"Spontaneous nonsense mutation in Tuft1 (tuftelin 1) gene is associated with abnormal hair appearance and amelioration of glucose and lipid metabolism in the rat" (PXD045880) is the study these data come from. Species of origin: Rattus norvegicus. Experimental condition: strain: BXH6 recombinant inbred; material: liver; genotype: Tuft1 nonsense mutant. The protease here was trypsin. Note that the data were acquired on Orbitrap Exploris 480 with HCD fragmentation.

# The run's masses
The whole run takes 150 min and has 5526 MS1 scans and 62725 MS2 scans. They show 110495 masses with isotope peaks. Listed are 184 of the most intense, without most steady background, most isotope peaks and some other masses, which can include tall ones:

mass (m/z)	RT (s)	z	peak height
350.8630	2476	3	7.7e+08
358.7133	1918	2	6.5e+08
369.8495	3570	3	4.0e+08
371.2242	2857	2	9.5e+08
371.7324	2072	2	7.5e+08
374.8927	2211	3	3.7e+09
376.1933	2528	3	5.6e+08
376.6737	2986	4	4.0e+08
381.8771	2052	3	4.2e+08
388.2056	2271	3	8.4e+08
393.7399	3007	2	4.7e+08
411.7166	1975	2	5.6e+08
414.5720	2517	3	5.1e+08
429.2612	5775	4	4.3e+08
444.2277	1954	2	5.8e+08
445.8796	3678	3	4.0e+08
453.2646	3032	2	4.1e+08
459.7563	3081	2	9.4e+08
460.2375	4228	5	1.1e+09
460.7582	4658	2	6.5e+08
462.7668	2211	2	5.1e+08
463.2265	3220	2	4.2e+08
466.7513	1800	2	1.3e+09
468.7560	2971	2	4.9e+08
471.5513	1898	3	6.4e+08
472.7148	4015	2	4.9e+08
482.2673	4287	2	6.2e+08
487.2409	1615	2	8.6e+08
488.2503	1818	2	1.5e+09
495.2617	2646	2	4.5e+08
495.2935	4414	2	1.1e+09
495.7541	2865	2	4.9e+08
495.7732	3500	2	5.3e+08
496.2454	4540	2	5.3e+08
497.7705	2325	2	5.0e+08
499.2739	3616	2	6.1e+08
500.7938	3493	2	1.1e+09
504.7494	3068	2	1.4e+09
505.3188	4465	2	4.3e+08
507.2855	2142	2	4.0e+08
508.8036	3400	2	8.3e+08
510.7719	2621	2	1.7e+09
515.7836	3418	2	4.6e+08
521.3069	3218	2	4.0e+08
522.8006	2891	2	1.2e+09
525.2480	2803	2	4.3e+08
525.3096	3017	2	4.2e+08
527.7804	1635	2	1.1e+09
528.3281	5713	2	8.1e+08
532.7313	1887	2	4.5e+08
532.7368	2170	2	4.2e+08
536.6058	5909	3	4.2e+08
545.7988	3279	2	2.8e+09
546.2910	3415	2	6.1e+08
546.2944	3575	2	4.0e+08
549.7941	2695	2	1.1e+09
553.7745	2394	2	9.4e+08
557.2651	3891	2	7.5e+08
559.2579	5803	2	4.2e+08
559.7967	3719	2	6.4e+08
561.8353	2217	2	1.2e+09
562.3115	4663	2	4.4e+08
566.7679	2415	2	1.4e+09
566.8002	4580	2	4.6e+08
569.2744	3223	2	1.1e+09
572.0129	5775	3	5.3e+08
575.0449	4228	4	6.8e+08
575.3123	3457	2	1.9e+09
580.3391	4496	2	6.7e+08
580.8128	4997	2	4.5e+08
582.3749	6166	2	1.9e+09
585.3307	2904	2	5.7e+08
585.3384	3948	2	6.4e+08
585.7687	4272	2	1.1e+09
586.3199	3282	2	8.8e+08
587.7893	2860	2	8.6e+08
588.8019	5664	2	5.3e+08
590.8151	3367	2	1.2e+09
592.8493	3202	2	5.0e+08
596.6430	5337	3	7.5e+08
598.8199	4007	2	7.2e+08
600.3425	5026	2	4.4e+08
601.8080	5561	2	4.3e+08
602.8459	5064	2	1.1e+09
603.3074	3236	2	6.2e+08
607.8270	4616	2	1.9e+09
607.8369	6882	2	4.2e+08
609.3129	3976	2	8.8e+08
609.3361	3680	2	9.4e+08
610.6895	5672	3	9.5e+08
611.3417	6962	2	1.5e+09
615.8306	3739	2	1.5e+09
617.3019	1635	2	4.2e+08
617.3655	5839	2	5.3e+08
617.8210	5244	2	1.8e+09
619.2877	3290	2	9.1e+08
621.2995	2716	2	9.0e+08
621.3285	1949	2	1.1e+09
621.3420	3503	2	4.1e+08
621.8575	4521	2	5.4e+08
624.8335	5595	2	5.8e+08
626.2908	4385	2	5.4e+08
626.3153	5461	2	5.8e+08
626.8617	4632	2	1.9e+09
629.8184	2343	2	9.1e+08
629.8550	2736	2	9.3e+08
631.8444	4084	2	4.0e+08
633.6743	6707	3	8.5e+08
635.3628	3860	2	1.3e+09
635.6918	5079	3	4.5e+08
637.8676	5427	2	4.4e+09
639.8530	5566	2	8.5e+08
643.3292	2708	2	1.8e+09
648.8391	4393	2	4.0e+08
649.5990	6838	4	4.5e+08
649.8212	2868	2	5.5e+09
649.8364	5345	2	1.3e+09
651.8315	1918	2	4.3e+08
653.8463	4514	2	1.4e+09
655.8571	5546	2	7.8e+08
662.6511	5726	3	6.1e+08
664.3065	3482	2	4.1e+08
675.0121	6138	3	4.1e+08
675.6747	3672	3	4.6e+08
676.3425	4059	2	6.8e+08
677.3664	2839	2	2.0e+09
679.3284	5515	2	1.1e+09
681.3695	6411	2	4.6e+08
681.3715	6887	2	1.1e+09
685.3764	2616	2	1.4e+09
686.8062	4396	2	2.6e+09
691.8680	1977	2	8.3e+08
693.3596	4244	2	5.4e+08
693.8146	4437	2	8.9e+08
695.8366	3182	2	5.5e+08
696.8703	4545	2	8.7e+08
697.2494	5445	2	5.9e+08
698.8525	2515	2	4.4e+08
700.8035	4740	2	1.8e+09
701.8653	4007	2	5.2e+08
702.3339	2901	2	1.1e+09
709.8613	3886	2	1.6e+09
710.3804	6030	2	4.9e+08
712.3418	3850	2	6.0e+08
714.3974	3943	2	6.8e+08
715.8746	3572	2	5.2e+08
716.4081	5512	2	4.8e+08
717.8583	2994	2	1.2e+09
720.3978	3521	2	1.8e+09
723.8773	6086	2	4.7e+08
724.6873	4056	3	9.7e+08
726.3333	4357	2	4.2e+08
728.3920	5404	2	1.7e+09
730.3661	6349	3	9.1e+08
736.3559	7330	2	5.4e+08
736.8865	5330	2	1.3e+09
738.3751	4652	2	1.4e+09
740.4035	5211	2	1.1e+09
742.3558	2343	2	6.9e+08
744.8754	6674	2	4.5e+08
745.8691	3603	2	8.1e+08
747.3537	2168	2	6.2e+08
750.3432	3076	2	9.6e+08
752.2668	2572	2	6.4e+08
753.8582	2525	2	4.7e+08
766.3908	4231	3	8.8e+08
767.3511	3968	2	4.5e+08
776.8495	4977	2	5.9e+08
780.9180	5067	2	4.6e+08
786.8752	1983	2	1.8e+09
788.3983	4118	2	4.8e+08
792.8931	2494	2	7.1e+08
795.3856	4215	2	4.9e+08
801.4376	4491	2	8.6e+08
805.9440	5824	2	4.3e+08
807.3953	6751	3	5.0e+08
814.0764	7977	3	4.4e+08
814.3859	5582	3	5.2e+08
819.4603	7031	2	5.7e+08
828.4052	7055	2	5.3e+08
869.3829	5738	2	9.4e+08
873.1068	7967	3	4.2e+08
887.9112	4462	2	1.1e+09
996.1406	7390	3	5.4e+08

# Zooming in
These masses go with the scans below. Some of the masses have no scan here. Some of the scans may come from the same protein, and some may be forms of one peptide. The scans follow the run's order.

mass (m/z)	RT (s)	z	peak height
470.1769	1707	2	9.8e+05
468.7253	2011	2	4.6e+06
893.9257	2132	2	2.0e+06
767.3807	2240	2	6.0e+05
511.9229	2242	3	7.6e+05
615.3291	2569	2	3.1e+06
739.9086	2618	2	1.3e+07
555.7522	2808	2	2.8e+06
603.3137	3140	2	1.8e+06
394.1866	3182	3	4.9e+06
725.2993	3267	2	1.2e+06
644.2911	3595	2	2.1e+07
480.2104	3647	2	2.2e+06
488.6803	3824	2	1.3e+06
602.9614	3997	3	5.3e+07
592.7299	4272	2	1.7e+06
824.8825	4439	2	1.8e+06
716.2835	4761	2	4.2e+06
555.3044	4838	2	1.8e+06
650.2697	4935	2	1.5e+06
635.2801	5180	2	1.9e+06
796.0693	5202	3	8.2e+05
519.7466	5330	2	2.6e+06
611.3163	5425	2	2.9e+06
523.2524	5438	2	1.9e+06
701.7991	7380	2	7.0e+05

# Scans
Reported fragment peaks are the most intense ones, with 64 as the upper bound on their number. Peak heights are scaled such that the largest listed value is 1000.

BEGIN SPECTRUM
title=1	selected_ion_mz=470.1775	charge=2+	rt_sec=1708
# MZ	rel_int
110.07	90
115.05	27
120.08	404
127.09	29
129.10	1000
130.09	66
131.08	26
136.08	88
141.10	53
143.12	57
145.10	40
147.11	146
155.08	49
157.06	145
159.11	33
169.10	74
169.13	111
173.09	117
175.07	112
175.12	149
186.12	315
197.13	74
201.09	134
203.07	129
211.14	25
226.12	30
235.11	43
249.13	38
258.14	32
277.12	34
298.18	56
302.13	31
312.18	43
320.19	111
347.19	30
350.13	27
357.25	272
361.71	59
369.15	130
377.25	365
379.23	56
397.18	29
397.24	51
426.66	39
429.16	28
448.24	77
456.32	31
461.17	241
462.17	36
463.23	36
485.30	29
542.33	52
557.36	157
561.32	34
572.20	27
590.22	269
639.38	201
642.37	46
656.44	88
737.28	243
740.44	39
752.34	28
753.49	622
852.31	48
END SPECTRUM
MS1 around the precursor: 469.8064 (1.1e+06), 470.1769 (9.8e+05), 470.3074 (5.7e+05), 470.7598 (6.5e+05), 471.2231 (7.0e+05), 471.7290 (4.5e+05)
Peptide call: SDFEC[+45.9877]HR [0.99]
Peaks accounted for: 120.08 immonium F; 590.22 y4; 737.28 y5; 461.17 y3; 175.12 y1; 369.15 y5 2+; 203.07 b2; 175.07 a2; 110.07 immonium H; 852.31 y6; 312.18 y2; 426.66 y6 2+; 572.20 y4-H2O; 350.13 b3

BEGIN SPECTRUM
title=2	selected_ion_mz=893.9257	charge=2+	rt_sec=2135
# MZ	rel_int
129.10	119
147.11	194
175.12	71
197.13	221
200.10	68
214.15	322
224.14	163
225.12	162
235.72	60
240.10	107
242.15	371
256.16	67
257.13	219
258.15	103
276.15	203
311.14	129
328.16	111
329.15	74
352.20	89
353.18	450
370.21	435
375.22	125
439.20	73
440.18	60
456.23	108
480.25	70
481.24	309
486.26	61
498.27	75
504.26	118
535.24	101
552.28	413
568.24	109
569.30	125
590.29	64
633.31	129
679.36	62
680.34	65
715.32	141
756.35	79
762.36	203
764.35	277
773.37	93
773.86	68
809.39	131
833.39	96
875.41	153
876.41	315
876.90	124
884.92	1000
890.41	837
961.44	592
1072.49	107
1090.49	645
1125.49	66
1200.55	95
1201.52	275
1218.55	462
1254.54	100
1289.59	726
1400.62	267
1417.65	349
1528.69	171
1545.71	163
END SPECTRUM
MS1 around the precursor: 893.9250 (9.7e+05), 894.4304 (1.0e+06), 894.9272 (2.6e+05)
Peptide call: QLQQAQEAGAEEEVEK [0.99]
Peaks accounted for: 884.92 precursor-H2O 2+; 890.41 y8; 1289.59 y12; 1090.49 y10; 961.44 y9; 1218.55 y11; 353.18 b3-NH3; 370.21 b3; 552.28 b5-NH3; 242.15 b2; 1417.65 y13; 214.15 a2; 481.24 b4-NH3; 764.35 y14-H2O 2+; 1201.52 y11-NH3; 1400.62 y13-NH3; 257.13 int QQ; 762.36 y6; 276.15 y2; 147.11 y1; 1528.69 y14-NH3; 224.14 b2-H2O; 1545.71 y14; 225.12 b2-NH3; 809.39 b7-NH3; 633.31 y5; 569.30 b5; 375.22 y3; 129.10 y1-H2O; 504.26 y4; 328.16 int QQA; 1072.49 y10-H2O; 258.15 y2-H2O; 833.39 y7; 1200.55 y11-H2O; 773.37 y14 2+; 352.20 b3-H2O; 498.27 b4; 480.25 b4-H2O; 200.10 int QA; 680.34 b6-NH3; 679.36 b6-H2O; 486.26 y4-H2O

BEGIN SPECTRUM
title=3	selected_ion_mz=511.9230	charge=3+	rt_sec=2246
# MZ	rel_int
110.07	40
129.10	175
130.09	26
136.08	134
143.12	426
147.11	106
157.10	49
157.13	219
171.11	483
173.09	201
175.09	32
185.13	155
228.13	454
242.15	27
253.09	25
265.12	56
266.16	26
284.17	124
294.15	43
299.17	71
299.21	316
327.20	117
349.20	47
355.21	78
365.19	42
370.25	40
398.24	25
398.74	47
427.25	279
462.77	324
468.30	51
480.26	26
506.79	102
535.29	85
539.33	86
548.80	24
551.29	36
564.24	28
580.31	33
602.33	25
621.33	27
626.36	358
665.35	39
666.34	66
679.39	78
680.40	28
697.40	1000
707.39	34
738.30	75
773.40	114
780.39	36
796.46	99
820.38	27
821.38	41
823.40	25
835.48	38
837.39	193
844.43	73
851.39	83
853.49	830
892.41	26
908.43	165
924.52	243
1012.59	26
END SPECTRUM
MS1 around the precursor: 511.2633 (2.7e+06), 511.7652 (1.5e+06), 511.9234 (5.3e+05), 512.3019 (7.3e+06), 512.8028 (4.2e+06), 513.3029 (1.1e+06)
Peptide call: YENDPELEQIRK [0.85]
Peaks accounted for: 129.10 y1-H2O; 136.08 immonium Y; 147.11 y1; 506.79 y8 2+; 265.12 a2; 621.33 y10 2+; 1012.59 y8; 130.09 y1-NH3
Likely interfering peptide: IAGNMGLAM[+15.9949]K (2+), giving 185.13 b2; 242.15 b3; 294.15 y2; 365.19 y3; 535.29 y5; 666.34 y6; 837.39 y8; 908.43 y9

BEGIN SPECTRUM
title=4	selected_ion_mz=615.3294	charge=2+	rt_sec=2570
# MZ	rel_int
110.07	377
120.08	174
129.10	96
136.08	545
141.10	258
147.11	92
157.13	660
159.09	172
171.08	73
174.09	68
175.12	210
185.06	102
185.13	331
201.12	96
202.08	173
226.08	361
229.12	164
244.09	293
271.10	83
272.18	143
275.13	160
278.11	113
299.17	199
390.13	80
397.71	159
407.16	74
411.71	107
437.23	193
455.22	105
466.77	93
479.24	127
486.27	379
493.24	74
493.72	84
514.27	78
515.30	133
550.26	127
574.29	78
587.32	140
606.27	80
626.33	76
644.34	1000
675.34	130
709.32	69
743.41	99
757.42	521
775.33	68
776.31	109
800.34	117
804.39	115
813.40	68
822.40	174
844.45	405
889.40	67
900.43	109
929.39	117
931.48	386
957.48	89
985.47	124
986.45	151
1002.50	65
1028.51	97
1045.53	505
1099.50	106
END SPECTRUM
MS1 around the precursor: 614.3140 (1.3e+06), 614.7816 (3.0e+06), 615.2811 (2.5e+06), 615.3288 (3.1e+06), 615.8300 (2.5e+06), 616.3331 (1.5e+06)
Peptide call: AINSSLGTPVDR [0.99]
Peaks accounted for: 644.34 y6; 157.13 a2; 757.42 y7; 1045.53 y10; 844.45 y8; 931.48 y9; 486.27 y4; 185.13 b2; 175.12 y1; 299.17 b3; 202.08 int NS; 587.32 y5; 455.22 b5-H2O; 1028.51 y10-NH3; 201.12 int SL; 514.27 y10-H2O 2+; 174.09 int NS-CO

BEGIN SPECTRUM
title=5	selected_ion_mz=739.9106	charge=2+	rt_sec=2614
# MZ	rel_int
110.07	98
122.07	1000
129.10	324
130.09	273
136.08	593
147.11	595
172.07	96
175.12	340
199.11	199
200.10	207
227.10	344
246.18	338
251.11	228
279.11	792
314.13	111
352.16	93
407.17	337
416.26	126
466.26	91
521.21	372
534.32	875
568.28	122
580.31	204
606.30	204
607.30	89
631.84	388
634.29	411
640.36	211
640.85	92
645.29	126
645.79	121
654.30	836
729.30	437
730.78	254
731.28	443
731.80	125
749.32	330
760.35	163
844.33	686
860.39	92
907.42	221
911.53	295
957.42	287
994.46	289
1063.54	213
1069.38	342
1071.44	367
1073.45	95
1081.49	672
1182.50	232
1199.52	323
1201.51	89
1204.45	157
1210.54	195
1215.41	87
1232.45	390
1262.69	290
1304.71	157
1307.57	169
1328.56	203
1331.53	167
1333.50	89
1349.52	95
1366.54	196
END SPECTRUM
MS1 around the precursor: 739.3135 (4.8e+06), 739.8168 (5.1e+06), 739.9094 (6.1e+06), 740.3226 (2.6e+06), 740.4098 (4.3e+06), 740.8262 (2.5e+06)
Peptide call: AQPDRPVGLEQLR [0.90]
Peaks accounted for: 534.32 y9 2+; 631.84 y11-NH3 2+; 175.12 y1; 911.53 y8; 1262.69 y11-NH3; 1063.54 b10; 640.36 y11 2+; 200.10 b2; 1304.71 b12; 416.26 y3; 568.28 b5
Likely interfering peptide: GNPESSFNDENLR (2+), giving 172.07 b2; 760.35 y6; 907.42 y7; 994.46 y8; 1081.49 y9; 1210.54 y10

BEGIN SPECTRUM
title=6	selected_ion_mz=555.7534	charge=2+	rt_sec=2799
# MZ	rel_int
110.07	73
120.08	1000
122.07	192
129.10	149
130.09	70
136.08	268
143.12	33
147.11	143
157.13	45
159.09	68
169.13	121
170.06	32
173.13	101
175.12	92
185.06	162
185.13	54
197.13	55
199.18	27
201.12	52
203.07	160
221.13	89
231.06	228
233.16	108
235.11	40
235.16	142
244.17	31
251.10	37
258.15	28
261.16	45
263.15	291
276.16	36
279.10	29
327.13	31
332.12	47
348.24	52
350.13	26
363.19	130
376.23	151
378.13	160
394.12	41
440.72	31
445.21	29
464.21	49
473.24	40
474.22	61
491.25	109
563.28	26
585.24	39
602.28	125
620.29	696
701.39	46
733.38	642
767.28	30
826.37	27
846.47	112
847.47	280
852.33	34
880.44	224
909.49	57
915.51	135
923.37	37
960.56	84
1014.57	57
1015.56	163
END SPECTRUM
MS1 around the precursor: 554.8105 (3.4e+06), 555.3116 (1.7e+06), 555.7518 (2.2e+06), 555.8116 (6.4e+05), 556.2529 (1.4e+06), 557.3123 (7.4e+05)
Peptide call: DDFLEQSEK [0.99]
Peaks accounted for: 120.08 immonium F; 620.29 y5; 733.38 y6; 231.06 b2; 880.44 y7; 203.07 a2; 378.13 b3; 129.10 y1-H2O; 147.11 y1; 363.19 y3; 602.28 y5-H2O; 491.25 y4; 233.16 int FL-CO; 130.09 y1-NH3; 474.22 y4-NH3; 261.16 int FL; 473.24 y4-H2O; 276.16 y2; 440.72 y7 2+; 258.15 y2-H2O; 350.13 a3

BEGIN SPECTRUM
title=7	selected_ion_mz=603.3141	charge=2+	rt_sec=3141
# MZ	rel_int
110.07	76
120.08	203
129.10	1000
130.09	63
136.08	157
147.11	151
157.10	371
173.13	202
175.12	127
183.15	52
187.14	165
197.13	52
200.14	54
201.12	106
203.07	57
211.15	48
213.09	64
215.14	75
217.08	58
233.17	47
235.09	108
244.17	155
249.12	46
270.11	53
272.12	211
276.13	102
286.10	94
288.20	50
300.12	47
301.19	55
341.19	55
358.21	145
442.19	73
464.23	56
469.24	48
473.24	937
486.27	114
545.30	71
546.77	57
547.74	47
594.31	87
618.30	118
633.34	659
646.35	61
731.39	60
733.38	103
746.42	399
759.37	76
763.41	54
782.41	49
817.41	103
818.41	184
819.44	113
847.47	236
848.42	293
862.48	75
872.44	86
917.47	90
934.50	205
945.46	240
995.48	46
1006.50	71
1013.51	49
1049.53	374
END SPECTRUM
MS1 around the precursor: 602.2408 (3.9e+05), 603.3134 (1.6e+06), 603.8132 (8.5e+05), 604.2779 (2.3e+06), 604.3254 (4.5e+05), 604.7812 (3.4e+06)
Peptide call: GVDSTIFQNPK [0.99]
Peaks accounted for: 129.10 a2; 633.34 y5; 746.42 y6; 1049.53 y9; 157.10 b2; 848.42 b8; 847.47 y7; 272.12 b3; 934.50 y8; 120.08 immonium F; 187.14 int TI-CO; 244.17 y2; 147.11 y1; 358.21 y3; 486.27 y4; 276.13 int FQ; 917.47 y8-NH3; 215.14 int TI; 442.19 b5-H2O; 130.09 y1-NH3; 203.07 int DS; 197.13 int TI-H2O; 469.24 y4-NH3

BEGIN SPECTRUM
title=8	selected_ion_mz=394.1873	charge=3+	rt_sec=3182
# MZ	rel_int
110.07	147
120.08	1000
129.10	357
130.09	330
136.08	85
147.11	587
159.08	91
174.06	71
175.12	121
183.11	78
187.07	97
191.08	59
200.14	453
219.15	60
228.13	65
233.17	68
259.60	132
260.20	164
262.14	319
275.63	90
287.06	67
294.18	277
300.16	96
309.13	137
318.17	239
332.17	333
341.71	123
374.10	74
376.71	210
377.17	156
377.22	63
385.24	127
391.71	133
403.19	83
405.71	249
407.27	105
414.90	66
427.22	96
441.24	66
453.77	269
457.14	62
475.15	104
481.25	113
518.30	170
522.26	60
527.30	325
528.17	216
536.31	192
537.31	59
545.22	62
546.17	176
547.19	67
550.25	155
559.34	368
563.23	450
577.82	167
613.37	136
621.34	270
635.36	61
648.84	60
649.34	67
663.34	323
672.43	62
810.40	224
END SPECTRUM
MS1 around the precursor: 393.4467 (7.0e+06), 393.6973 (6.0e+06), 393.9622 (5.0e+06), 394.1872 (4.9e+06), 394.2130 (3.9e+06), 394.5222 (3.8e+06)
Peptide call: SC[+45.9877]HTAVELFK [0.99]
Peaks accounted for: 120.08 immonium F; 147.11 y1; 129.10 y1-H2O; 130.09 y1-NH3; 294.18 y2; 528.17 b5-H2O; 536.31 y4; 546.17 b5; 518.30 y4-H2O; 110.07 immonium H; 407.27 y3; 475.15 b4; 300.16 int AVE; 374.10 b3; 457.14 b4-H2O

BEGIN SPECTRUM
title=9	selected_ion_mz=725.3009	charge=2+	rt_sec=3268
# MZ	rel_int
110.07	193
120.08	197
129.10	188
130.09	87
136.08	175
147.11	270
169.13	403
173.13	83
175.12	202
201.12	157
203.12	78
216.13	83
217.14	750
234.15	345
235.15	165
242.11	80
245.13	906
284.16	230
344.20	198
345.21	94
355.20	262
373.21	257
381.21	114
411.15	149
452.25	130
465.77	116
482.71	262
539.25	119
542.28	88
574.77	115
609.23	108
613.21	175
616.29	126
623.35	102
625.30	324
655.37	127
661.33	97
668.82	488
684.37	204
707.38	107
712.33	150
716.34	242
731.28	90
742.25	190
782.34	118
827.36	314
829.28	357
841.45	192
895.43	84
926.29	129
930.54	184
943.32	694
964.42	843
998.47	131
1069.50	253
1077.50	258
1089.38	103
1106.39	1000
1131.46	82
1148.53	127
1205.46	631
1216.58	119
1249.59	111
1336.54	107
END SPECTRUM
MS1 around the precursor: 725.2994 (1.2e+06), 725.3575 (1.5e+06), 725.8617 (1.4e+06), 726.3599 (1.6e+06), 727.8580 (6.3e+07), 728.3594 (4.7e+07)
Peptide call: LMVYNSESDSC[+45.9877]R [0.90]
Peaks accounted for: 1106.39 y9; 245.13 b2; 217.14 a2; 943.32 y8; 1205.46 y10; 829.28 y7; 175.12 y1; 344.20 b3; 742.25 y6; 136.08 immonium Y; 613.21 y5; 411.15 y3; 926.29 y8-NH3
Likely interfering peptide: ISTAIHDMEAFSK (2+), giving 147.11 y1; 201.12 b2; 234.15 y2; 373.21 b4; 381.21 y3; 452.25 y4; 623.35 b6; 712.33 y6; 827.36 y7; 964.42 y8; 998.47 b9; 1069.50 b10; 1077.50 y9; 1148.53 y10; 1249.59 y11

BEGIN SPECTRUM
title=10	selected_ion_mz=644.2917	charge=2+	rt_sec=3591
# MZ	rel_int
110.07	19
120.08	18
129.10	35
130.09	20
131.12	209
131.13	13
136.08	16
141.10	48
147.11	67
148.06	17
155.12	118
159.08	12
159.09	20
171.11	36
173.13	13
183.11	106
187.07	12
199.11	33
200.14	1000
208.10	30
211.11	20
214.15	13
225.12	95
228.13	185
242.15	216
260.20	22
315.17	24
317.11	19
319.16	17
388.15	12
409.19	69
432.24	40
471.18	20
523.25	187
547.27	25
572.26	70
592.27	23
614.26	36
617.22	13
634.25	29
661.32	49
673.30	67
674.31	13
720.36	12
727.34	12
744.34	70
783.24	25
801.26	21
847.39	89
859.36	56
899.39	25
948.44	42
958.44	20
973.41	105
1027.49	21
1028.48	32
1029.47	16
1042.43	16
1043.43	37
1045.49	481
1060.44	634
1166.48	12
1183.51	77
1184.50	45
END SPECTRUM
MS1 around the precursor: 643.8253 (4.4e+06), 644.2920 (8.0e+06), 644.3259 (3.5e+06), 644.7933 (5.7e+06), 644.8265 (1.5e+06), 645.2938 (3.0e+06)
Peptide call: NISNDATYC[+45.9877]IK [0.99]
Peaks accounted for: 200.14 a2; 1060.44 y9; 228.13 b2; 973.41 y8; 744.34 y6; 572.26 y4; 409.19 y3; 147.11 y1; 673.30 y5; 859.36 y7; 1043.43 y9-NH3; 129.10 y1-H2O; 315.17 b3; 260.20 y2; 130.09 y1-NH3; 211.11 b2-NH3; 317.11 int SND; 1042.43 y9-H2O; 136.08 immonium Y; 159.08 int DA-CO; 187.07 int DA

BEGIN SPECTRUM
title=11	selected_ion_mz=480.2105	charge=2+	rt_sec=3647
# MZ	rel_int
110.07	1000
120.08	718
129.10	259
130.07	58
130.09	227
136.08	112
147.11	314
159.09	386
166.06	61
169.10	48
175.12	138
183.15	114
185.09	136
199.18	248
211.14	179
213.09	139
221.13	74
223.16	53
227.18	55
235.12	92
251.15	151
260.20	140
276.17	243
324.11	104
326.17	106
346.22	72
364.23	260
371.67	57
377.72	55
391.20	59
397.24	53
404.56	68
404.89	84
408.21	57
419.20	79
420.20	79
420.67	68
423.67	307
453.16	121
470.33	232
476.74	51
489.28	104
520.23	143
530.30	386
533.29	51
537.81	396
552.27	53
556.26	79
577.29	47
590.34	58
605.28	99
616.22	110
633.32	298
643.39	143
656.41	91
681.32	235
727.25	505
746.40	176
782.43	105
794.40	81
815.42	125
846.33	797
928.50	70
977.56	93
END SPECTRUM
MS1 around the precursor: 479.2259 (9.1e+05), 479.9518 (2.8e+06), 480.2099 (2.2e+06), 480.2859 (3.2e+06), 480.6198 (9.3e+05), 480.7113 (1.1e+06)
Peptide call: LFM[+15.9949]EVC[+45.9877]R [0.80]
Peaks accounted for: 846.33 y6; 120.08 immonium F; 423.67 y6 2+; 175.12 y1; 324.11 y2
Likely interfering peptide: LLHPPSHWPLIK (3+), giving 147.11 y1; 227.18 b2; 260.20 y2; 364.23 b3; 470.33 y4; 656.41 y5; 782.43 b7; 977.56 y8

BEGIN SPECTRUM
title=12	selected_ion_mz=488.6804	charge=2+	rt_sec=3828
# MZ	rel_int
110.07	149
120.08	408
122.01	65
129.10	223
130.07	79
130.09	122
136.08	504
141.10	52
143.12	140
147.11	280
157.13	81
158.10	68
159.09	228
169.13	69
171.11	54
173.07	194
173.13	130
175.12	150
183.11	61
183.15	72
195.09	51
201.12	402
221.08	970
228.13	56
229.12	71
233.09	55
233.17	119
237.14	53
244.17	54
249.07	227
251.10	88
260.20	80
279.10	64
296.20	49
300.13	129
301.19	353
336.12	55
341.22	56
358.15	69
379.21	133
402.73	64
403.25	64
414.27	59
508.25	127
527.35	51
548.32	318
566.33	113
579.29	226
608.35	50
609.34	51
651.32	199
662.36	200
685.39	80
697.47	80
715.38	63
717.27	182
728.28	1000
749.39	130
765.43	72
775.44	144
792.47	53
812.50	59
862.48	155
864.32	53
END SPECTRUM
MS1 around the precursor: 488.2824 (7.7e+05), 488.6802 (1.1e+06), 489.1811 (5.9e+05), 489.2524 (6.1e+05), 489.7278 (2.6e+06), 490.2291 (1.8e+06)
Peptide call: C[+45.9877]VC[+45.9877]AEGFR [0.99]
Peaks accounted for: 728.28 y6; 221.08 a2; 120.08 immonium F; 249.07 b2; 579.29 y5; 175.12 y1; 379.21 y3; 508.25 y4; 122.01 a1

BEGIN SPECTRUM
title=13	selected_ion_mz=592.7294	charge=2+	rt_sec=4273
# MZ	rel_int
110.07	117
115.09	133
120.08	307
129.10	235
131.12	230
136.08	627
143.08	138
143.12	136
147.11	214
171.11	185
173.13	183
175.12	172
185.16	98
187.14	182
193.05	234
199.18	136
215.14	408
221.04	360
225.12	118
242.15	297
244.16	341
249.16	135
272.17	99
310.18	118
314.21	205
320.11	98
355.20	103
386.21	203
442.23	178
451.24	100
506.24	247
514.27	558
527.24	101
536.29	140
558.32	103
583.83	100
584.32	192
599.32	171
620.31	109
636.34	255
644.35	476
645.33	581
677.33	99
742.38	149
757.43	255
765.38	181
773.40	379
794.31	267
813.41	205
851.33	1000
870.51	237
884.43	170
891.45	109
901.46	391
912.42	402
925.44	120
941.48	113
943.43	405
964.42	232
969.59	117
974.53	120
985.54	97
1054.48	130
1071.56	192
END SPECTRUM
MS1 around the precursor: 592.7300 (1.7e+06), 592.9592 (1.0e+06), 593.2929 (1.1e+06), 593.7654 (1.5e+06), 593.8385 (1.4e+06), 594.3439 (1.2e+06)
Peptide call: AC[+45.9877]LGC[+45.9877]MGAGPGR [0.99]
Peaks accounted for: 851.33 y9; 514.27 y6; 221.04 b2; 794.31 y8; 193.05 a2; 964.42 y10; 386.21 y4; 175.12 y1; 320.11 int C[+45.9877]LG

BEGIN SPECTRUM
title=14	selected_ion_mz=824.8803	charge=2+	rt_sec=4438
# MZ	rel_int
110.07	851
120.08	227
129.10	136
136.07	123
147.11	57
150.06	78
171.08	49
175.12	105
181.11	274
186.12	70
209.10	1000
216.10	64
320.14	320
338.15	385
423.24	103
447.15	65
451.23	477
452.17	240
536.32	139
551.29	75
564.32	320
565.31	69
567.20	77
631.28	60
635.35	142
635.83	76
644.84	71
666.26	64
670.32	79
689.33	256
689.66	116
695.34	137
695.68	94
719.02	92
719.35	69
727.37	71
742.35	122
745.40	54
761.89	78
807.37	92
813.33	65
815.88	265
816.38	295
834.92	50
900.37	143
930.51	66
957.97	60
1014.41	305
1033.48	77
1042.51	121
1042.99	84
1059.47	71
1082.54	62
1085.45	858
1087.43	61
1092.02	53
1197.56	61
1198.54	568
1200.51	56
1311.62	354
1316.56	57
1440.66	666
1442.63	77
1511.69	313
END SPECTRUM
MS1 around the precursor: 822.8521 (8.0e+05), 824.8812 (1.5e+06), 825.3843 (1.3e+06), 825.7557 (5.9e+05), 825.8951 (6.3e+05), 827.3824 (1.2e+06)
Peptide call: HAELIANSFVDQC[+45.9877]R [0.99]
Peaks accounted for: 209.10 b2; 1085.45 y9; 110.07 immonium H; 1440.66 y12; 1198.54 y10; 451.23 b4; 338.15 b3; 1311.62 y11; 564.32 b5; 320.14 b3-H2O; 1511.69 y13; 1014.41 y8; 816.38 precursor-NH3 2+; 181.11 a2; 815.88 precursor-H2O 2+; 452.17 y3; 120.08 immonium F; 900.37 y7; 635.35 b6; 536.32 a5; 175.12 y1; 423.24 a4; 567.20 y4; 813.33 y6; 666.26 y5

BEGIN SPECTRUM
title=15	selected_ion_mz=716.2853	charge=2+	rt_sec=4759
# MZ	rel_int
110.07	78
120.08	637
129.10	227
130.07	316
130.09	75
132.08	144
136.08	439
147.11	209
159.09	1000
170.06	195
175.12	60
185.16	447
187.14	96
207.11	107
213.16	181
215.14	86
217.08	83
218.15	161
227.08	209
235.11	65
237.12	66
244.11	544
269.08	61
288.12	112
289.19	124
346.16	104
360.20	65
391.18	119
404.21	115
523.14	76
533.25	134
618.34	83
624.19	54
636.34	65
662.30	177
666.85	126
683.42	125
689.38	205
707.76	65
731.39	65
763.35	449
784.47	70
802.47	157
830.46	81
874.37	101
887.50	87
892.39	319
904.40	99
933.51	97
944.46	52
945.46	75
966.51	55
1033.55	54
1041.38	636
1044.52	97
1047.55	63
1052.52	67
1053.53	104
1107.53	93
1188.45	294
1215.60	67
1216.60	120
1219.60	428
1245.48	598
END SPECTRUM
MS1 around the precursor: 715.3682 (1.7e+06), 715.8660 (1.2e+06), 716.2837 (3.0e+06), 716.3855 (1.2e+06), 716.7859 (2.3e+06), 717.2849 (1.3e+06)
Peptide call: WGFC[+45.9877]ETEEDAAK [0.99]
Peaks accounted for: 159.09 immonium W; 120.08 immonium F; 1041.38 y9; 1245.48 y11; 244.11 b2; 763.35 y7; 892.39 y8; 1188.45 y10; 129.10 y1-H2O; 147.11 y1; 662.30 y6; 218.15 y2; 533.25 y5; 289.19 y3; 391.18 b3; 404.21 y4; 874.37 y8-H2O; 130.09 y1-NH3

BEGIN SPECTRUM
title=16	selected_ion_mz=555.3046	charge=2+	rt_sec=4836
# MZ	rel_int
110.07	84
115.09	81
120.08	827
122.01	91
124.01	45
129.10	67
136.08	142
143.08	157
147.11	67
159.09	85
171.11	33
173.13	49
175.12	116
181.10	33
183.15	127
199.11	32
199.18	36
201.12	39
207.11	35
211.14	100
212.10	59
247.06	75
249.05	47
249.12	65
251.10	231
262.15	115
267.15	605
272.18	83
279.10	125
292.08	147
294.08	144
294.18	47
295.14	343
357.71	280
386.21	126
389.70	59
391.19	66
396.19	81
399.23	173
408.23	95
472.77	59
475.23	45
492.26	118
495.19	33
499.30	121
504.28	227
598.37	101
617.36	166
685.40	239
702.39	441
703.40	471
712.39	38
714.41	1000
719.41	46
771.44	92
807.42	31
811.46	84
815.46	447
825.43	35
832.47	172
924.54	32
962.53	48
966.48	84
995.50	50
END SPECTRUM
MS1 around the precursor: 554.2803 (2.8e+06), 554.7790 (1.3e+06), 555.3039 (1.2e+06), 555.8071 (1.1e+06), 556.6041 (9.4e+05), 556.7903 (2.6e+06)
Peptide call: FFTPILESR [0.99]
Peaks accounted for: 714.41 y6; 120.08 immonium F; 267.15 a2; 815.46 y7; 295.14 b2; 357.71 y6 2+; 504.28 y4; 399.23 y7-H2O 2+; 617.36 y5; 183.15 int PI-CO; 175.12 y1; 262.15 y2; 211.14 int PI; 408.23 y7 2+; 396.19 b3; 391.19 y3; 249.12 int FT; 472.77 y8-H2O 2+; 962.53 y8; 719.41 b6; 475.23 b4-H2O; 171.11 int TP-CO; 181.10 int TP-H2O; 199.11 int TP

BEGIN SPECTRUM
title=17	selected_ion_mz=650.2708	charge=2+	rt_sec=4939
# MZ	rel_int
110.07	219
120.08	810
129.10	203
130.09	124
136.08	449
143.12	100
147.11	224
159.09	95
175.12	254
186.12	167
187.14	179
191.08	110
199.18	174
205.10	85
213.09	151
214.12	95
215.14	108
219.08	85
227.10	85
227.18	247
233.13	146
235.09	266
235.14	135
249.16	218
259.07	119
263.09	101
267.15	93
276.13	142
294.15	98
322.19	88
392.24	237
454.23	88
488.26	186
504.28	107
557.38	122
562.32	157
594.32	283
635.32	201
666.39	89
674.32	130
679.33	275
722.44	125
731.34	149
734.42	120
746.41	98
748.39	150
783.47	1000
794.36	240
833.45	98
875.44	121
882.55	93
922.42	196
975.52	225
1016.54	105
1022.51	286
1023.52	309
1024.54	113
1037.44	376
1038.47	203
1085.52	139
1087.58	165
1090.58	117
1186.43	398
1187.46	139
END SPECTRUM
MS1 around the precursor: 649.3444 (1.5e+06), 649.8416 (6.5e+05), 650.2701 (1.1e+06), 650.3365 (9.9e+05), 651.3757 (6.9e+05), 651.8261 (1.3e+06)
Peptide call: IC[+45.9877]DQDGNWFR [0.99]
Peaks accounted for: 120.08 immonium F; 1186.43 y9; 1037.44 y8; 679.33 y5; 235.09 a2; 175.12 y1; 794.36 y6; 922.42 y7; 263.09 b2; 159.09 immonium W; 322.19 y2

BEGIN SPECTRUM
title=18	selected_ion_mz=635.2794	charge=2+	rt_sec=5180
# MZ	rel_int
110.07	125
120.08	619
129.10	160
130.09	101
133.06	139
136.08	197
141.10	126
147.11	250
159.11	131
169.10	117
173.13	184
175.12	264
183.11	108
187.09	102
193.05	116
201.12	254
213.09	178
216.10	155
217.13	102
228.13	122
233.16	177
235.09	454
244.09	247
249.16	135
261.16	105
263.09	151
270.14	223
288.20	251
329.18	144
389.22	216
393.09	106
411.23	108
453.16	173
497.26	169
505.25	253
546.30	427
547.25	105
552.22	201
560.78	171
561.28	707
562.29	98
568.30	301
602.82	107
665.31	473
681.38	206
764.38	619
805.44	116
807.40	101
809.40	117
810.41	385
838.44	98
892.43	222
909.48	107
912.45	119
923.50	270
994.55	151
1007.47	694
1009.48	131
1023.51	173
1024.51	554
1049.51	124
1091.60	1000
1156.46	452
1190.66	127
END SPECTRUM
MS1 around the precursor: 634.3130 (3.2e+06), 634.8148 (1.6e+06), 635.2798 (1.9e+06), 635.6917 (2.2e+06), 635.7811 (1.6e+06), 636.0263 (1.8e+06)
Peptide call: LC[+45.9877]EAFLAGDER [0.90]
Peaks accounted for: 1007.47 y9; 120.08 immonium F; 235.09 a2; 1156.46 y10; 175.12 y1; 263.09 b2; 547.25 y5; 807.40 y7

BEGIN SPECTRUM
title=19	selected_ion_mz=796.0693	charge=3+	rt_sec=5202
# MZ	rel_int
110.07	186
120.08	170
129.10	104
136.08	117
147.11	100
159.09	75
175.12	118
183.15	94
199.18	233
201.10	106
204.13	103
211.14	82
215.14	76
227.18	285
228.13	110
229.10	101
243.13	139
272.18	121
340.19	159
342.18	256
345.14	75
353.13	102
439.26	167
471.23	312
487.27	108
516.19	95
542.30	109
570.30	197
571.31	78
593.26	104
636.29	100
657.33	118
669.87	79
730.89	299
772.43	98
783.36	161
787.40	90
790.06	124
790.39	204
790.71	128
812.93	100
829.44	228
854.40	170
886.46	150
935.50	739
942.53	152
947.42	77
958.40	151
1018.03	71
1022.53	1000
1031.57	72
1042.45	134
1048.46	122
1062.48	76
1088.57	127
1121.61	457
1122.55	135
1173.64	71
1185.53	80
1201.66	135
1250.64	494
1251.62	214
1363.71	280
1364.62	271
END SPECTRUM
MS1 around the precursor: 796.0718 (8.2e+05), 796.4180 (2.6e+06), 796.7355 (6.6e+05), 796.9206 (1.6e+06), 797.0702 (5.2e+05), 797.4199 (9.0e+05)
Peptide call: RTELFIAAEGIHTGQFVYC[+45.9877]GK [0.90]
Peaks accounted for: 790.39 precursor-NH3 3+; 110.07 immonium H; 120.08 immonium F; 886.46 b16 2+; 1201.66 b11; 1088.57 b10; 790.06 precursor-H2O 3+; 1048.46 y9; 136.08 immonium Y; 593.26 y10 2+; 129.10 y1-H2O; 204.13 y2; 353.13 y3; 147.11 y1; 812.93 b15 2+; 516.19 y4; 1185.53 y10; 669.87 b12 2+; 947.42 y8; 1031.57 b9
Likely interfering peptide: MPIEVSPSQLSTFR (2+), giving 175.12 y1; 229.10 b2; 342.18 b3; 471.23 b4; 570.30 b5; 657.33 b6; 935.50 y8; 1022.53 y9; 1250.64 y11

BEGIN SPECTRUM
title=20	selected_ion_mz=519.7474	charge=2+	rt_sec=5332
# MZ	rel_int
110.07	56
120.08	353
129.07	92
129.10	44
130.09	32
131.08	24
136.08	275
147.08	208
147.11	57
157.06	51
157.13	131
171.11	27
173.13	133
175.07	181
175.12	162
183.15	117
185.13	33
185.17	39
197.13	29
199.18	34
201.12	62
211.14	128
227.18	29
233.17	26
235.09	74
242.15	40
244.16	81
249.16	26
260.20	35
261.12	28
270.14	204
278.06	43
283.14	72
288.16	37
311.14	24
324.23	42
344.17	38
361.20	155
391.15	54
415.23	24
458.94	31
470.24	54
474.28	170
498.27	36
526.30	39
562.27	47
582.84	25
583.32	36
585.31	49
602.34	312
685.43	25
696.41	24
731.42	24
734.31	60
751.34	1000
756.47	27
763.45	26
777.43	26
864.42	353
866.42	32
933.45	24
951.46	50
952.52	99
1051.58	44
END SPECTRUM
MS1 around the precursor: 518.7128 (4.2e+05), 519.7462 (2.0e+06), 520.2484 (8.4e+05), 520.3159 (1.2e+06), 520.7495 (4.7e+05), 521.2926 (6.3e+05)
Peptide call: SSLC[+45.9877]QLWR [0.99]
Peaks accounted for: 751.34 y5; 864.42 y6; 602.34 y4; 147.08 a2; 270.14 b3-H2O; 175.07 b2; 474.28 y3; 175.12 y1; 361.20 y2; 173.13 int SL-CO; 201.12 int SL; 734.31 y5-NH3; 391.15 int LC[+45.9877]Q; 157.06 b2-H2O; 951.46 y7; 585.31 y4-NH3; 278.06 int C[+45.9877]Q; 242.15 int QL; 344.17 y2-NH3; 288.16 b3; 933.45 y7-H2O

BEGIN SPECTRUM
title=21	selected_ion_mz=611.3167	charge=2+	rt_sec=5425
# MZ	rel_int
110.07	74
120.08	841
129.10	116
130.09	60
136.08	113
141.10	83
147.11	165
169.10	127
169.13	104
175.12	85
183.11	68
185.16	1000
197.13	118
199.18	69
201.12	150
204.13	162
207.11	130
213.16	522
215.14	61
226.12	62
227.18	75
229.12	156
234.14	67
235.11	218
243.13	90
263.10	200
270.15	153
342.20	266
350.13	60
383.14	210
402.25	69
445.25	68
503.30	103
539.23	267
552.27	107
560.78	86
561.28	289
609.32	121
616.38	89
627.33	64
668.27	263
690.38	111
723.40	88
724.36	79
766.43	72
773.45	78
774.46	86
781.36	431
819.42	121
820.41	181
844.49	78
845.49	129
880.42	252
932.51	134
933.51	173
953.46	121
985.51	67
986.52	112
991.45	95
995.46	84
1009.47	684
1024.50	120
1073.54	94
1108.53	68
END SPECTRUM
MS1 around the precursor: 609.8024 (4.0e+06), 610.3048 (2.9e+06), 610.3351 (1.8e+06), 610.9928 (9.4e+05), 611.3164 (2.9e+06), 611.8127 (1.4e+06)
Peptide call: LVEVLEGVC[+45.9877]SK [0.99]
Peaks accounted for: 185.16 a2; 1009.47 y9; 213.16 b2; 781.36 y7; 539.23 y5; 342.20 b3; 668.27 y6; 880.42 y8; 383.14 y3; 147.11 y1; 229.12 int VE; 201.12 int VE-CO; 129.10 y1-H2O; 991.45 y9-H2O; 243.13 int LE; 1108.53 y10; 234.14 y2; 215.14 int LE-CO; 130.09 y1-NH3

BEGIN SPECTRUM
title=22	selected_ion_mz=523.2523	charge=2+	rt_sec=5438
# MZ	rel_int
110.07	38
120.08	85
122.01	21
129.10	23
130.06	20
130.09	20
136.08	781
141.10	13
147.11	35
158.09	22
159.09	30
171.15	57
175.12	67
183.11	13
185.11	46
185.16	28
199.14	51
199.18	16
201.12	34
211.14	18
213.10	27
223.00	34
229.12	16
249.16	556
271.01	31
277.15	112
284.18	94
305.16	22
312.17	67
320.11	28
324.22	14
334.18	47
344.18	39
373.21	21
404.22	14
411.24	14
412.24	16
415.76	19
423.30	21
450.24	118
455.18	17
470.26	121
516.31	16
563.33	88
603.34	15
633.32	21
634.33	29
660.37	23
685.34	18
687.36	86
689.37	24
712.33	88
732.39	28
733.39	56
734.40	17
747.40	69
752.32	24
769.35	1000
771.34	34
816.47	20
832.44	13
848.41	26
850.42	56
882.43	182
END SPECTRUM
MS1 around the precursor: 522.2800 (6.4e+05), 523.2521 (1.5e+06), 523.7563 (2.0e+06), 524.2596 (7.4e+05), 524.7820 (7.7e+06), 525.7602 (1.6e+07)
Peptide call: YLGC[+45.9877]LGAFR [0.99]
Peaks accounted for: 769.35 y7; 136.08 immonium Y; 249.16 a2; 882.43 y8; 450.24 y4; 277.15 b2; 712.33 y6; 563.33 y5; 120.08 immonium F; 175.12 y1; 334.18 b3; 320.11 int LGC[+45.9877]; 752.32 y7-NH3; 305.16 y2-NH3; 158.09 y1-NH3

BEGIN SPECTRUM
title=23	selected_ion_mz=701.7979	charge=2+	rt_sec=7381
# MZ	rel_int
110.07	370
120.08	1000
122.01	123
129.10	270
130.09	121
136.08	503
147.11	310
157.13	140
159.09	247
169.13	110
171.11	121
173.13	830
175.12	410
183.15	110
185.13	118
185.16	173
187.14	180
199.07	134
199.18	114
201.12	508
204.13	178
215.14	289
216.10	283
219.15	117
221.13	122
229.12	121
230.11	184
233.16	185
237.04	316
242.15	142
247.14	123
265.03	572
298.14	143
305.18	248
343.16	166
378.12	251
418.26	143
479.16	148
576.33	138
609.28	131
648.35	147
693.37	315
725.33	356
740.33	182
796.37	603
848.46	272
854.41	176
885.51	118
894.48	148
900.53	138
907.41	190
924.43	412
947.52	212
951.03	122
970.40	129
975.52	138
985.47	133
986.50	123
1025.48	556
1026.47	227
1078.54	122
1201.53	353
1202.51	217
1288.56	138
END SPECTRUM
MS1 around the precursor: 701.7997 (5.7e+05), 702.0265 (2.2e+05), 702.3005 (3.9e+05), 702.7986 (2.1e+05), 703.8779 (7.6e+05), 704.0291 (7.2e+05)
Peptide call: DC[+45.9877]LTQAC[+45.9877]SALTGK [0.99]
Peaks accounted for: 796.37 y8; 265.03 b2; 1025.48 y10; 924.43 y9; 725.33 y7; 237.04 a2; 147.11 y1; 129.10 y1-H2O; 378.12 b3; 305.18 y3; 907.41 y9-NH3; 204.13 y2; 479.16 b4; 418.26 y4; 576.33 y6; 130.09 y1-NH3

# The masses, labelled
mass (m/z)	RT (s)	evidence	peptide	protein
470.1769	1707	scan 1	SDFEC[+45.9877]HR	Creld1
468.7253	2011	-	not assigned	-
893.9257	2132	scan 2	QLQQAQEAGAEEEVEK	Fen1
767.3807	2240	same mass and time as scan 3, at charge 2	YENDPELEQIRK	Adi1
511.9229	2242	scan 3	YENDPELEQIRK	Adi1
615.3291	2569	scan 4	AINSSLGTPVDR	Adck5
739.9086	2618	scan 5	AQPDRPVGLEQLR	Adi1
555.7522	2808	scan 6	DDFLEQSEK	Serpinf2
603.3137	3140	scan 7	GVDSTIFQNPK	Ascc1
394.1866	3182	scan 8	SC[+45.9877]HTAVELFK	Sel1l
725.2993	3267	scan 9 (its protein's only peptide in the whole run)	LMVYNSESDSC[+45.9877]R	Gorasp1 (rests on one peptide)
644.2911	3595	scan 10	NISNDATYC[+45.9877]IK	Lactb2
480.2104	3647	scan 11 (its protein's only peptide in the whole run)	LFM[+15.9949]EVC[+45.9877]R (uncertain)	Atp11b, if the peptide is right (rests on one peptide)
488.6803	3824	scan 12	C[+45.9877]VC[+45.9877]AEGFR	Creld1
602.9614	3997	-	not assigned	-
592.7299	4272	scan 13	AC[+45.9877]LGC[+45.9877]MGAGPGR	Creld1
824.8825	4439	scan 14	HAELIANSFVDQC[+45.9877]R	Atxn10
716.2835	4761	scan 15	WGFC[+45.9877]ETEEDAAK	Sel1l
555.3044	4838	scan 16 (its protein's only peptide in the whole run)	FFTPILESR	Rhbg (rests on one peptide)
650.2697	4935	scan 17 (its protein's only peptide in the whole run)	IC[+45.9877]DQDGNWFR	Calcrl (rests on one peptide)
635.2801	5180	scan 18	LC[+45.9877]EAFLAGDER	Engase
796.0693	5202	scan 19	RTELFIAAEGIHTGQFVYC[+45.9877]GK	Rpl8
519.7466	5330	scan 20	SSLC[+45.9877]QLWR	Adck5
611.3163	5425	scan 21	LVEVLEGVC[+45.9877]SK	Creld1
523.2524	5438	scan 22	YLGC[+45.9877]LGAFR	Pros1
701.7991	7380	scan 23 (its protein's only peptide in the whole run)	DC[+45.9877]LTQAC[+45.9877]SALTGK	Arfrp1 (rests on one peptide)

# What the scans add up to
- Scans 1, 12, 13 and 21: 4 peptides of Protein disulfide isomerase Creld1 (Creld1, Q4V7F2). These scans cover residues 90-107, 277-288 and 330-337 of its 420 residues.
- Scans 3 and 5: 2 peptides of Acireductone dioxygenase (Adi1, Q562C9). These scans cover residues 20-32 and 46-57 of its 179 residues.
- Scans 4 and 20: 2 peptides of AarF domain containing kinase 5 (Adck5, G3V9I7). These scans cover residues 462-469 and 556-567 of its 649 residues.
- Scans 8 and 15: 2 peptides of Protein sel-1 homolog 1 (Sel1l, Q80Z70). These scans cover residues 165-176 and 538-547 of its 794 residues.